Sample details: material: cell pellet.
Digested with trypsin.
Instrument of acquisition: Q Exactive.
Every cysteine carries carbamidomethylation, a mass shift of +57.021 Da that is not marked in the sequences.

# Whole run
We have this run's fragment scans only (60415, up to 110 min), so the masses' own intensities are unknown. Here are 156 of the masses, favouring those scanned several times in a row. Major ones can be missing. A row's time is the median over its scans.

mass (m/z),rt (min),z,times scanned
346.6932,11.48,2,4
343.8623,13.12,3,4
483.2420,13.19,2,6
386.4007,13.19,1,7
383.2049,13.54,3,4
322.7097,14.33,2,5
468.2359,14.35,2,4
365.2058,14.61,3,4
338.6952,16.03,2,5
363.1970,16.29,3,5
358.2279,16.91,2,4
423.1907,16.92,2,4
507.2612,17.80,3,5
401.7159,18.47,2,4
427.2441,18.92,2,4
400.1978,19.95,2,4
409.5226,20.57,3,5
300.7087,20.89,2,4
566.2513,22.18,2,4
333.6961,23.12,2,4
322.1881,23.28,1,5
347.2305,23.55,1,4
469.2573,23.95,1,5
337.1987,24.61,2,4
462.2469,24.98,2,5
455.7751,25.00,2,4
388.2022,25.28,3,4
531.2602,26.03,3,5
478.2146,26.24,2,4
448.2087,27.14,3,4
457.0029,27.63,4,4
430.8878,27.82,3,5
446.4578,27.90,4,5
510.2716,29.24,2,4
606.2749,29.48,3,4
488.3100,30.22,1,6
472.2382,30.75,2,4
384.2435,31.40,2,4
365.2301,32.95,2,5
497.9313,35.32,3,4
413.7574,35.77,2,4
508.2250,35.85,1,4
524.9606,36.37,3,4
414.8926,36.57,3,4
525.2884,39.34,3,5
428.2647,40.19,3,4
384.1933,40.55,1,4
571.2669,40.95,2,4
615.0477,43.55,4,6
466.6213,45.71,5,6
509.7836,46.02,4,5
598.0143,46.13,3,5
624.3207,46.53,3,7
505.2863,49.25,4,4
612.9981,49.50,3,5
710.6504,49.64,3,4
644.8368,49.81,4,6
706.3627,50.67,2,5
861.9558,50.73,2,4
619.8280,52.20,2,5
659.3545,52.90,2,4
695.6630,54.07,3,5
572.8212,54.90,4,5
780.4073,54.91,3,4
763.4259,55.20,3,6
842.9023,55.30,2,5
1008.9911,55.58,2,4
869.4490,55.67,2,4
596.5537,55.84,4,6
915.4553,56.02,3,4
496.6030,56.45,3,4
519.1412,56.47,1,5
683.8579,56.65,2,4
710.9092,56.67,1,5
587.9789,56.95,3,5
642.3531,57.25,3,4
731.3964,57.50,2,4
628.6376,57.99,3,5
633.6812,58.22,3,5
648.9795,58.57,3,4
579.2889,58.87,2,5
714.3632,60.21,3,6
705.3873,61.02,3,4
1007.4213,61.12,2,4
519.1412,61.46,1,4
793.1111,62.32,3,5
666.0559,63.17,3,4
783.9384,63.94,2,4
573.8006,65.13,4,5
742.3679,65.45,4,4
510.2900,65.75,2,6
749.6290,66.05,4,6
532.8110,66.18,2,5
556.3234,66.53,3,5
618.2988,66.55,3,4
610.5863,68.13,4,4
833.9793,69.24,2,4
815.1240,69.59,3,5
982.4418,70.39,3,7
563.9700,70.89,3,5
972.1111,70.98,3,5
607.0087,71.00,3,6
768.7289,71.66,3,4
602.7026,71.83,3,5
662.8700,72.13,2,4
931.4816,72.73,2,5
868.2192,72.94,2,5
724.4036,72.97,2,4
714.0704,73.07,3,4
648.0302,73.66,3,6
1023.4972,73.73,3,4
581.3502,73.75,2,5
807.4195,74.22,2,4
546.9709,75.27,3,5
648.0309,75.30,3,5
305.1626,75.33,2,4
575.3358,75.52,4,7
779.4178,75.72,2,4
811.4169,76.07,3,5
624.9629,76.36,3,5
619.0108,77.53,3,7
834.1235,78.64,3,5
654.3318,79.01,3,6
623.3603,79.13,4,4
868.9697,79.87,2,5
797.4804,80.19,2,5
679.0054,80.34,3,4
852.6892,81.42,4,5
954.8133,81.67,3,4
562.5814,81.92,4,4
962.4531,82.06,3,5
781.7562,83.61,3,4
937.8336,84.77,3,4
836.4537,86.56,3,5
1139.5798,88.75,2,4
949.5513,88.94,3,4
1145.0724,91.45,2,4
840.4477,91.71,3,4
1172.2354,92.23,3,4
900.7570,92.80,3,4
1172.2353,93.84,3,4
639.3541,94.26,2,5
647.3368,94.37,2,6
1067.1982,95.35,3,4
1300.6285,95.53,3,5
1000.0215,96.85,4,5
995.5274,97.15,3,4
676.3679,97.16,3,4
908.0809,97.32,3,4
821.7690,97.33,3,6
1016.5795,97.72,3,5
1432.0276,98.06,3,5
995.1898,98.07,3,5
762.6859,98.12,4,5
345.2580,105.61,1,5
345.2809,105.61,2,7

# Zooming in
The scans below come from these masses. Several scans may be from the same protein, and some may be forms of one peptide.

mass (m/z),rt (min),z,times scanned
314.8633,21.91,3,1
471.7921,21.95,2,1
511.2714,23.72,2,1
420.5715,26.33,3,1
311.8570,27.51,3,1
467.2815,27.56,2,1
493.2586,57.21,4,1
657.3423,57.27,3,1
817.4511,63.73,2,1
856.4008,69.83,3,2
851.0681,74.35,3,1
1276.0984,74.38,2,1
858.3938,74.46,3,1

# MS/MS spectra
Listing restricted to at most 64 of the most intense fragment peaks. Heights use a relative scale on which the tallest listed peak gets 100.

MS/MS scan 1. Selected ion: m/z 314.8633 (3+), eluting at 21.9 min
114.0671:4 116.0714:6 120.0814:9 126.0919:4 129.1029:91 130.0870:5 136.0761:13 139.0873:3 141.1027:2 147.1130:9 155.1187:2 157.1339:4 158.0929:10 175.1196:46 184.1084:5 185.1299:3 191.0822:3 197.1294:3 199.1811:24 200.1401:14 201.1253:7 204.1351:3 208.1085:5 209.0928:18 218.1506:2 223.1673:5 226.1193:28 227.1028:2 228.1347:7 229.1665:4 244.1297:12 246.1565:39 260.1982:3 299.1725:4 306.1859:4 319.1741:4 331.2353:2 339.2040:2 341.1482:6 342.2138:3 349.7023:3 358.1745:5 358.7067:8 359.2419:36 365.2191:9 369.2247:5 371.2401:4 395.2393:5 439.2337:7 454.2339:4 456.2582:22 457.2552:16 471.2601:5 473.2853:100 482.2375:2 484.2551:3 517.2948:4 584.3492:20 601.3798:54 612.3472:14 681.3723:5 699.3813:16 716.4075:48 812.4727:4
Assignment: LIDKNIAR (95%)
Assigned peaks:
- y4, 473.2853
- y5, 601.3798
- y6, 716.4075
- y1, 175.1196
- y2, 246.1565
- y3, 359.2419
- a2, 199.1811
- y4-NH3, 456.2582
- y6-NH3, 699.3813
- NI-CO internal, 200.1401
- DK internal, 244.1297
- y1-NH3, 158.0929
- y6^2, 358.7067
- NI internal, 228.1347
- DKN internal, 358.1745
- IDKN internal, 471.2601
- y7-NH3, 812.4727
- IA-CO internal, 157.1339
- NIA internal, 299.1725
- y3-NH3, 342.2138
- y6-H2O^2, 349.7023
- IA internal, 185.1299

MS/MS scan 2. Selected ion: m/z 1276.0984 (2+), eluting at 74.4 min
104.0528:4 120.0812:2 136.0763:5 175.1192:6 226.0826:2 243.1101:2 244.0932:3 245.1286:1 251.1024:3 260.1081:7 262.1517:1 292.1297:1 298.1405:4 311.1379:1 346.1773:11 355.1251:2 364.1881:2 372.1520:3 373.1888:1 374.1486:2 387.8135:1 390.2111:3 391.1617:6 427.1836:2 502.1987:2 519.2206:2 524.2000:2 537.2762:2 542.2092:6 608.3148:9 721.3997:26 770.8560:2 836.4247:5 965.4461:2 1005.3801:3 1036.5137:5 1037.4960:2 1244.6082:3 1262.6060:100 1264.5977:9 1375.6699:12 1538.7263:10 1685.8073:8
Assignment: YSIMQNEFYIPEAEDIAFQSR (99%)
Assigned peaks:
- y11, 1262.6060
- y6, 721.3997
- y12, 1375.6699
- b3-H2O, 346.1773
- y13, 1538.7263
- y5, 608.3148
- y14, 1685.8073
- MQ internal, 260.1081
- PEAED internal, 542.2092
- NEF internal, 391.1617
- y1, 175.1192
- immonium Y, 136.0763
- y9, 1036.5137
- y7, 836.4247
- immonium M, 104.0528
- PEA internal, 298.1405
- b2, 251.1024
- NE internal, 244.0932
- QNE internal, 372.1520
- y11-H2O, 1244.6082
- y3, 390.2111
- QN internal, 243.1101
- b3, 364.1881
- immonium F, 120.0812
- y4, 537.2762
- MQN internal, 374.1486
- QNEF internal, 519.2206
- NE-H2O internal, 226.0826
- PEAE internal, 427.1836
- y2-NH3, 245.1286
- y2, 262.1517
- y3-NH3, 373.1888
- FY internal, 311.1379

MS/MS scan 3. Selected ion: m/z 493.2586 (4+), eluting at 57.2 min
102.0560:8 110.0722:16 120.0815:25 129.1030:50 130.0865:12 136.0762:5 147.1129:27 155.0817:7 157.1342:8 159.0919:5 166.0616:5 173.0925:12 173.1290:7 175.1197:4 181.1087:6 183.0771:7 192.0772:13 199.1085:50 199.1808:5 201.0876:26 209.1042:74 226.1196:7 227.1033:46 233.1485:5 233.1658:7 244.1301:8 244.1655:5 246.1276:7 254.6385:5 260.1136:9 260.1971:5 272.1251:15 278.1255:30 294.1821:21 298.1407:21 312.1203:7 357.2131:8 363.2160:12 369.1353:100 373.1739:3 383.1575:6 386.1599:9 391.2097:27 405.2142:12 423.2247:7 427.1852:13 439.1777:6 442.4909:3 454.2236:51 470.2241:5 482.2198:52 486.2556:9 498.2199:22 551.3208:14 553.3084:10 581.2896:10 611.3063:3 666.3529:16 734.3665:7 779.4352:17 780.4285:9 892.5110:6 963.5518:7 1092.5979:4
Assignment: AHCIVPEAEAILDKEFK (99%)
Assigned peaks:
- b3, 369.1353
- b2, 209.1042
- b4, 482.2198
- a4, 454.2236
- PE-CO internal, 199.1085
- y1-H2O, 129.1030
- PE internal, 227.1033
- y1, 147.1129
- EA internal, 201.0876
- immonium F, 120.0815
- PEAEA internal, 498.2199
- PEA internal, 298.1407
- y2, 294.1821
- y6, 779.4352
- y5, 666.3529
- immonium H, 110.0722
- AEA internal, 272.1251
- y4, 551.3208
- PEAE internal, 427.1852
- y1-NH3, 130.0865
- y3-H2O, 405.2142
- EA-CO internal, 173.0925
- b5, 581.2896
- LDKE internal, 486.2556
- DK internal, 244.1301
- LDK internal, 357.2131
- immonium E, 102.0560
- y8, 963.5518
- EA-H2O internal, 183.0771
- y3, 423.2247
- y7, 892.5110
- a2, 181.1087
- y9, 1092.5979
- DKE internal, 373.1739
- PEAEAI internal, 611.3063

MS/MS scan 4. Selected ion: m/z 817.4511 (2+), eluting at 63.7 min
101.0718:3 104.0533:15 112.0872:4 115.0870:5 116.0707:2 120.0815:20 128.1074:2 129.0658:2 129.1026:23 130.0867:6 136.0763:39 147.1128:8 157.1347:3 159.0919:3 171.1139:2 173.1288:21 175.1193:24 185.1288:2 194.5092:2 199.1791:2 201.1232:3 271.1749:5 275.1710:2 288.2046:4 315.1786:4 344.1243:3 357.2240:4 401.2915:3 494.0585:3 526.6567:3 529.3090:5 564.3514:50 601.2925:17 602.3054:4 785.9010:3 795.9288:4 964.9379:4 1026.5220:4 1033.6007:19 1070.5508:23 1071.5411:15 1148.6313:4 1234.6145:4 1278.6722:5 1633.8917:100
Assignment: TVREDGALIDYLLR (99%)
Assigned peaks:
- prec, 1633.8917
- y4, 564.3514
- immonium Y, 136.0763
- y1, 175.1193
- b10, 1070.5508
- a2, 173.1288
- y9, 1033.6007
- b5, 601.2925
- y2-NH3, 271.1749
- b3, 357.2240
- y10, 1148.6313
- y2, 288.2046
- immonium R-NH3, 112.0872
- b2, 201.1232
- AL-CO internal, 157.1347
- y3, 401.2915
- GA-CO internal, 101.0718
- AL internal, 185.1288
- GA internal, 129.0658

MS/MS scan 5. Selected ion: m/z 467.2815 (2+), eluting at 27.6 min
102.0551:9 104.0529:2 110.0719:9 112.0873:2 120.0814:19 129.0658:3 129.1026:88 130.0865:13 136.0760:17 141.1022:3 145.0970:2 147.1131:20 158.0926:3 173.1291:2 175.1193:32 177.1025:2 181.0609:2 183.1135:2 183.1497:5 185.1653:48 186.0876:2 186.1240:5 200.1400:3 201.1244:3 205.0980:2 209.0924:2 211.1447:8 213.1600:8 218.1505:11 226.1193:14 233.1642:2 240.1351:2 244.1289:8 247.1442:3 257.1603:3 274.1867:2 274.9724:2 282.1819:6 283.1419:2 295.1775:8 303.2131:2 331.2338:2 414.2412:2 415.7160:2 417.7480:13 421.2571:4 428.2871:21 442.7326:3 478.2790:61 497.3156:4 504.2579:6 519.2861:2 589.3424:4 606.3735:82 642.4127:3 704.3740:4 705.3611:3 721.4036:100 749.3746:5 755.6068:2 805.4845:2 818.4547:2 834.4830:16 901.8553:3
Assignment: VLDKGFVR (99%)
Assigned peaks:
- y6, 721.4036
- y5, 606.3735
- y4, 478.2790
- a2, 185.1653
- y1, 175.1193
- immonium F, 120.0814
- y7, 834.4830
- y7^2, 417.7480
- y5-NH3^2, 295.1775
- b2, 213.1600
- DK internal, 244.1289
- KG internal, 186.1240
- y5-NH3, 589.3424
- y6-NH3, 704.3740
- y3, 421.2571
- FV internal, 247.1442
- b5^2, 257.1603
- y1-NH3, 158.0926
- GF internal, 205.0980
- GF-CO internal, 177.1025
- immonium R-NH3, 112.0873
- y2, 274.1867

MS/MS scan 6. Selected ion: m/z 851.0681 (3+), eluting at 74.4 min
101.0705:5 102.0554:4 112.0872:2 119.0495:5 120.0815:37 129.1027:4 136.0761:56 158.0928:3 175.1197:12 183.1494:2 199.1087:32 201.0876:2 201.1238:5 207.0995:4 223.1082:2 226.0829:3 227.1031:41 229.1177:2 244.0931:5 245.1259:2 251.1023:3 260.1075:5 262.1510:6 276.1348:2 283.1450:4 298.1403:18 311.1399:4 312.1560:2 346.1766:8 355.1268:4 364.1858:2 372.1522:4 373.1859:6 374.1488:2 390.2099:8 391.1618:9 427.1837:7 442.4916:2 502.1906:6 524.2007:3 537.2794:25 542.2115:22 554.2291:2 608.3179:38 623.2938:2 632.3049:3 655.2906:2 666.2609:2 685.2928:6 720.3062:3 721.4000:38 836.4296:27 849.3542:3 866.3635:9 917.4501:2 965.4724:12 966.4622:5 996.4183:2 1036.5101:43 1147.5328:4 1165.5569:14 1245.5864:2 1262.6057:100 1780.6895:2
Same neutral mass as scan 2, at another charge and at about the same time. Shared peaks include that scan's y2, y3, y4, y5, y6, y7, y9 and y11.
Assignment: YSIMQNEFYIPEAEDIAFQSR (99%)
Assigned peaks:
- y11, 1262.6057
- immonium Y, 136.0761
- y9, 1036.5101
- PE internal, 227.1031
- y5, 608.3179
- y6, 721.4000
- immonium F, 120.0815
- PE-CO internal, 199.1087
- y7, 836.4296
- y4, 537.2794
- PEAED internal, 542.2115
- PEA internal, 298.1403
- y10, 1165.5569
- y8, 965.4724
- y1, 175.1197
- b7, 866.3635
- NEF internal, 391.1618
- b3-H2O, 346.1766
- y3, 390.2099
- PEAE internal, 427.1837
- y2, 262.1510
- y3-NH3, 373.1859
- NE internal, 244.0931
- SI internal, 201.1238
- immonium Q, 101.0705
- MQ internal, 260.1075
- y10-H2O, 1147.5328
- immonium E, 102.0554
- FY-CO internal, 283.1450
- QNE internal, 372.1522
- FY internal, 311.1399
- y1-NH3, 158.0928
- NE-H2O internal, 226.0829
- b2, 251.1023
- b6-NH3, 720.3062
- b7-NH3, 849.3542
- NEFY internal, 554.2291
- DI internal, 229.1177
- y2-NH3, 245.1259
- a2, 223.1082
- FQ internal, 276.1348
- EA internal, 201.0876
- b8-NH3, 996.4183
- b3, 364.1858
- y11-NH3, 1245.5864
- b5, 623.2938
- MQN internal, 374.1488
- immonium R-NH3, 112.0872

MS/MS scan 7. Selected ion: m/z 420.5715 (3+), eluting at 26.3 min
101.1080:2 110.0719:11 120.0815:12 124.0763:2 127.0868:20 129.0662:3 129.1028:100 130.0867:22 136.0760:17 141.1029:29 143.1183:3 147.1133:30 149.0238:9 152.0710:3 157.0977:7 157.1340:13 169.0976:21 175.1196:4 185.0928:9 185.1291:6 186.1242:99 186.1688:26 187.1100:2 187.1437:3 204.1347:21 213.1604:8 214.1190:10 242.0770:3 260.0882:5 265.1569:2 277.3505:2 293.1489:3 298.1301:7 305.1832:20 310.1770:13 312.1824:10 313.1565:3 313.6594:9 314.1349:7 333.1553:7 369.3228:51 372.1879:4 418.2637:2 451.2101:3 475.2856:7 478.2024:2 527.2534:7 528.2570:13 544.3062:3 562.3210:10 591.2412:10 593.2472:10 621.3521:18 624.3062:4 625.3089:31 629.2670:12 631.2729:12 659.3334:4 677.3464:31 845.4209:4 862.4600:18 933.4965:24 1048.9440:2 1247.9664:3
Assignment: NVLAGKDSGLTGK (99%)
Assigned peaks:
- y1-H2O, 129.1028
- a2, 186.1242
- y7, 677.3464
- y1, 147.1133
- y10, 933.4965
- y1-NH3, 130.0867
- y2, 204.1347
- y3, 305.1832
- y9, 862.4600
- b3-NH3, 310.1770
- b2, 214.1190
- y6, 562.3210
- y5, 475.2856
- DSG internal, 260.0882
- y9-NH3, 845.4209
- y7-H2O, 659.3334
- AGKD internal, 372.1879
- DSG-H2O internal, 242.0770
- y6-H2O, 544.3062
- y4, 418.2637
- immonium K, 101.1080
- y2-NH3, 187.1100

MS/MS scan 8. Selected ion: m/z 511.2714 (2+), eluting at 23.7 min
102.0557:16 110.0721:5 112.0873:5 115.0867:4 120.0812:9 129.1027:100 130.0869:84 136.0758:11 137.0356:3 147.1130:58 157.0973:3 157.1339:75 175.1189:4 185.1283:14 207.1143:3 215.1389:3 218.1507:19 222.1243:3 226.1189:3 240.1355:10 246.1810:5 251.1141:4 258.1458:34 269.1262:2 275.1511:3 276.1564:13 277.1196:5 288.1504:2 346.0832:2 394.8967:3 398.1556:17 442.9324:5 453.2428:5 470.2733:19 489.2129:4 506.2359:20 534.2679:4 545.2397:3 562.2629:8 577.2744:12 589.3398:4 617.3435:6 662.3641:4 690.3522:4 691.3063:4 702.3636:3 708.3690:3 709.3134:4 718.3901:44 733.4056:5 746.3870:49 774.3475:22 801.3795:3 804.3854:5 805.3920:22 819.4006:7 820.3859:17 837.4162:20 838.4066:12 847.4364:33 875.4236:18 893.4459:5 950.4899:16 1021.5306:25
Assignment: ALERFEEK (99%)
Assigned peaks:
- y1-H2O, 129.1027
- y1-NH3, 130.0869
- a2, 157.1339
- y1, 147.1130
- b6, 746.3870
- a6, 718.3901
- y2-H2O, 258.1458
- a7, 847.4364
- prec, 1021.5306
- y6, 837.4162
- b4, 470.2733
- b7, 875.4236
- y6-NH3, 820.3859
- immonium E, 102.0557
- y7, 950.4899
- b2, 185.1283
- y2, 276.1564
- immonium F, 120.0812
- ERFE internal, 562.2629
- y6-H2O, 819.4006
- b5, 617.3435
- immonium R-NH3, 112.0873
- FE internal, 277.1196
- b4-NH3, 453.2428
- y5-H2O, 690.3522
- y5, 708.3690

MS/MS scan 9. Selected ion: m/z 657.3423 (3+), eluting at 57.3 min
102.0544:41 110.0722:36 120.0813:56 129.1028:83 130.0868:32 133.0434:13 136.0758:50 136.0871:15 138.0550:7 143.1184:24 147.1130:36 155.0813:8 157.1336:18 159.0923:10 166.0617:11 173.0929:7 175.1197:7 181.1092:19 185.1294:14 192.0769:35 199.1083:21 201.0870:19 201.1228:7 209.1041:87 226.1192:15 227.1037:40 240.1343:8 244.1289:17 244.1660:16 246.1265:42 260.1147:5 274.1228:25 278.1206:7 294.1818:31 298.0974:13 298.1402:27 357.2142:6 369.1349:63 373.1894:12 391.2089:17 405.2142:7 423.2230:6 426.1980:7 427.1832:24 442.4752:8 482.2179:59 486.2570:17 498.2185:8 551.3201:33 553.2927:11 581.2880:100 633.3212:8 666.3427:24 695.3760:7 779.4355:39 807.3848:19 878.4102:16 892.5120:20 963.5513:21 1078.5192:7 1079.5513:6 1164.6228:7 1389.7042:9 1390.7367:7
Same neutral mass as scan 3, at another charge and at about the same time. Recurring here: that scan's y1, y2, y3, y4, y5, y6, y7 and y8.
Assignment: AHCIVPEAEAILDKEFK (99%)
Assigned peaks:
- b5, 581.2880
- b2, 209.1041
- y1-H2O, 129.1028
- b3, 369.1349
- b4, 482.2179
- immonium F, 120.0813
- CI-CO internal, 246.1265
- immonium E, 102.0544
- PE internal, 227.1037
- y6, 779.4355
- immonium H, 110.0722
- y1, 147.1130
- y4, 551.3201
- y1-NH3, 130.0868
- y2, 294.1818
- PEA internal, 298.1402
- CI internal, 274.1228
- PEAE internal, 427.1832
- y5, 666.3427
- PE-CO internal, 199.1083
- y8, 963.5513
- y7, 892.5120
- EA internal, 201.0870
- b7, 807.3848
- a2, 181.1092
- AI-CO internal, 157.1336
- LDKE internal, 486.2570
- DK internal, 244.1289
- b8, 878.4102
- AI internal, 185.1294
- HC internal, 298.0974
- immonium C(cam), 133.0434
- CIV internal, 373.1894
- a5, 553.2927
- PEAEA internal, 498.2185
- y3-H2O, 405.2142
- EA-CO internal, 173.0929
- y12^2, 695.3760
- y3, 423.2230
- LDK internal, 357.2142

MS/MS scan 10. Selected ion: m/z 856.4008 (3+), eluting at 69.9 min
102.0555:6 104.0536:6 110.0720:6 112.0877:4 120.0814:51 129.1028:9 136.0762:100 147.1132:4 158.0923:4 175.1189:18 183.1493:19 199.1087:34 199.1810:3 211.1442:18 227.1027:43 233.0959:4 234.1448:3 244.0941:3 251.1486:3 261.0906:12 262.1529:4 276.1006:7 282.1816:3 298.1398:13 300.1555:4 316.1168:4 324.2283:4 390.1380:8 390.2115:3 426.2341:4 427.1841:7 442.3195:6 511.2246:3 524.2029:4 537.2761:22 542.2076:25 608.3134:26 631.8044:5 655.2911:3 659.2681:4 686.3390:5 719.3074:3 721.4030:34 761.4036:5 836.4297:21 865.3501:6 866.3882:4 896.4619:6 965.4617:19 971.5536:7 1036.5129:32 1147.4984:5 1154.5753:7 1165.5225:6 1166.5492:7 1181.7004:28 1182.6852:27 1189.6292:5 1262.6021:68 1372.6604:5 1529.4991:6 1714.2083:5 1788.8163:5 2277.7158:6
Compared with scan 6, this peptide measures about 16.00 Da heavier. Recurring here: scan 6's y3, y4, y5, y6, y7, y8, y9 and y11.
Assignment: YSIM(+15.99)QNEFYIPEAEDIAFQSR (99%)
Assigned peaks:
- immonium Y, 136.0762
- y11, 1262.6021
- immonium F, 120.0814
- PE internal, 227.1027
- PE-CO internal, 199.1087
- y6, 721.4030
- y9, 1036.5129
- y5, 608.3134
- PEAED internal, 542.2076
- y4, 537.2761
- y7, 836.4297
- y8, 965.4617
- IP-CO internal, 183.1493
- y1, 175.1189
- IP internal, 211.1442
- PEA internal, 298.1398
- PEAE internal, 427.1841
- M(+15.99)Q internal, 276.1006
- b7-NH3, 865.3501
- immonium M, 104.0536
- immonium E, 102.0555
- y11^2, 631.8044
- DIA internal, 300.1555
- y1-NH3, 158.0923
- AED internal, 316.1168
- immonium R-NH3, 112.0877
- b2-H2O, 233.0959
- y2, 262.1529
- PEAEDI internal, 655.2911
- NE internal, 244.0941
- b4, 511.2246
- y3, 390.2115

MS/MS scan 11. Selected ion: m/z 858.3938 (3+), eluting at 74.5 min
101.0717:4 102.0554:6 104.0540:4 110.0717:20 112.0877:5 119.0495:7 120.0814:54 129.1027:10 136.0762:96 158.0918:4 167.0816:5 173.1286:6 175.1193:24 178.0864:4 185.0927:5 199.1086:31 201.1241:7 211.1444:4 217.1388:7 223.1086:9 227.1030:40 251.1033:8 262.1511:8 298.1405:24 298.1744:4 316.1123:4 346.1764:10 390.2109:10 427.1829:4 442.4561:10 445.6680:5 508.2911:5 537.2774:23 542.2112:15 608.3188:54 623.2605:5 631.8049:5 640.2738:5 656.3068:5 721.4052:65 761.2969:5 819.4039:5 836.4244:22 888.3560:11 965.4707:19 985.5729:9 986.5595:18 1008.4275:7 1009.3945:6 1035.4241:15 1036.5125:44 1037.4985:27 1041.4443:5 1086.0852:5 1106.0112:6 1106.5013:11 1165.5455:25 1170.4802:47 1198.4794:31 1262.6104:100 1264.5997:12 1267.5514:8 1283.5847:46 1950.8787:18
Relative to scan 6, this peptide measures about 21.98 Da heavier. The peaks in common include scan 6's y4, y5, y6, y7, y8, y9, y10 and y11. Shifted by that mass: scan 6's b7 to 888.3560.
Assignment: YSIMQNEFYIPEAEDIAFQSR with a sodium ion in place of a proton (+21.982 Da); the site is not settled (90%)
Assigned peaks:
- y11, 1262.6104
- immonium Y, 136.0762
- y6, 721.4052
- immonium F, 120.0814
- y5, 608.3188
- y9, 1036.5125
- PE internal, 227.1030
- PE-CO internal, 199.1086
- b9, 1198.4794
- y10, 1165.5455
- y1, 175.1193
- PEA internal, 298.1405
- y4, 537.2774
- y7, 836.4244
- y8, 965.4707
- y16, 1950.8787
- b8, 1035.4241
- PEAED internal, 542.2112
- b7, 888.3560
- y3, 390.2109
- b3-H2O, 346.1764
- a2, 223.1086
- b2, 251.1033
- y2, 262.1511
- SI internal, 201.1241
- immonium E, 102.0554
- SI-CO internal, 173.1286
- y7-NH3, 819.4039
- immonium R-NH3, 112.0877
- y11^2, 631.8049
- immonium M, 104.0540
- immonium Q, 101.0717
- y1-NH3, 158.0918
- AED internal, 316.1123
- PEAE internal, 427.1829
- IP internal, 211.1444

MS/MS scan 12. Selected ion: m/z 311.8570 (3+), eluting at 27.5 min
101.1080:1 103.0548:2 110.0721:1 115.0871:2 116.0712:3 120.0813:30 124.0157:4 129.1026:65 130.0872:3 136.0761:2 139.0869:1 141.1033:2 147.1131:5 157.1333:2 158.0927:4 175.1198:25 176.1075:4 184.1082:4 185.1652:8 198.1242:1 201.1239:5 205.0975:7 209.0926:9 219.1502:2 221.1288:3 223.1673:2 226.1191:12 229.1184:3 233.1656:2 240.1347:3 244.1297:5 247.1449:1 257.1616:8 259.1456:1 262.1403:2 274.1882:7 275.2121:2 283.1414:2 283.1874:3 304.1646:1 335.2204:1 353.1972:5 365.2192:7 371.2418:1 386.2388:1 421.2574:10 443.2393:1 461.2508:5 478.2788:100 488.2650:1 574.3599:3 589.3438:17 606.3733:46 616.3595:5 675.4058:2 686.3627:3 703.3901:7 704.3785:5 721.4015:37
Same neutral mass as scan 5, in a different charge state and at about the same time. The peaks in common include scan 5's y1, y2, y3, y4, y5 and y6.
Assignment: VLDKGFVR (99%)
Assigned peaks:
- y4, 478.2788
- y5, 606.3733
- y6, 721.4015
- immonium F, 120.0813
- y1, 175.1198
- y5-NH3, 589.3438
- y3, 421.2574
- y2-NH3, 257.1616
- a2, 185.1652
- y2, 274.1882
- y6-H2O, 703.3901
- GF internal, 205.0975
- LD-CO internal, 201.1239
- DK internal, 244.1297
- y4-NH3, 461.2508
- y6-NH3, 704.3785
- y1-NH3, 158.0927
- LD internal, 229.1184
- FV-CO internal, 219.1502
- GFV internal, 304.1646
- FV internal, 247.1449
- immonium K, 101.1080

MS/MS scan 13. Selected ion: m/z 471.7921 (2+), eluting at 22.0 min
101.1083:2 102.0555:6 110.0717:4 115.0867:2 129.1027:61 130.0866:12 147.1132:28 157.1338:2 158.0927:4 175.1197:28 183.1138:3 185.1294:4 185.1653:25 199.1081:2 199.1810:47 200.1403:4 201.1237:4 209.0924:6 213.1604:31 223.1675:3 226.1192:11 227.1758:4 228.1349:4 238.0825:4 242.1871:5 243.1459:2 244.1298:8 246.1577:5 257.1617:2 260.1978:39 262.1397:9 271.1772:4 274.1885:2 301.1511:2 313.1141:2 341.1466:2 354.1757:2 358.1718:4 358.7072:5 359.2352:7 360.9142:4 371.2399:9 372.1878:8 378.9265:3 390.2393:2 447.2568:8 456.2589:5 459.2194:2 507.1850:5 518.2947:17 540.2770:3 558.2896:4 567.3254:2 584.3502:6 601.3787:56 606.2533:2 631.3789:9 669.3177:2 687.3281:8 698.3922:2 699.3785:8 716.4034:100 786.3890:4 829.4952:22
Same neutral mass as scan 1, at another charge and at about the same time. Recurring here: that scan's y1, y2, y3, y5, y6 and y6^2.
Assignment: LIDKNIAR (95%)
Assigned peaks:
- y6, 716.4034
- y5, 601.3787
- a2, 199.1810
- y1, 175.1197
- y7, 829.4952
- DK internal, 244.1298
- y6-NH3, 699.3785
- y3, 359.2352
- b5, 584.3502
- y2, 246.1577
- y6^2, 358.7072
- y4-NH3, 456.2589
- b2, 227.1758
- y1-NH3, 158.0927
- DKN internal, 358.1718
- NI internal, 228.1349
- NI-CO internal, 200.1403
- IA internal, 185.1294
- IA-CO internal, 157.1338
- immonium K, 101.1083
- KN internal, 243.1459
- y6-H2O, 698.3922

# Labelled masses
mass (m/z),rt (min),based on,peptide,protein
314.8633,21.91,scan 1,LIDKNIAR,thyX
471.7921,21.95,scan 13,LIDKNIAR,thyX
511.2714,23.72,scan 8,ALERFEEK,thyX
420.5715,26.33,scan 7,NVLAGKDSGLTGK,thyX
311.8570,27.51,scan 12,VLDKGFVR,thyX
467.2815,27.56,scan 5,VLDKGFVR,thyX
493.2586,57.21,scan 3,AHCIVPEAEAILDKEFK,thyX
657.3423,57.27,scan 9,AHCIVPEAEAILDKEFK,thyX
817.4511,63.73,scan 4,TVREDGALIDYLLR,thyX
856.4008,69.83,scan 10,YSIM(+15.99)QNEFYIPEAEDIAFQSR,thyX
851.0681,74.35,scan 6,YSIMQNEFYIPEAEDIAFQSR,thyX
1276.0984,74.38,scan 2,YSIMQNEFYIPEAEDIAFQSR,thyX
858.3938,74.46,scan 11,"YSIMQNEFYIPEAEDIAFQSR plus a sodium ion in place of a proton (+21.982 Da), site not determined",thyX

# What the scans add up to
- Scans 1, 2, 3, 4, 5, 6, 7, 8, 9, 10, 11, 12 and 13: 7 peptides of Flavin-dependent thymidylate synthase (thyX, A0A0B7GX18, Treponema phagedenis). These scans cover residues 2-26, 51-64, 105-125, 162-169 and 251-271 of its 278 residues.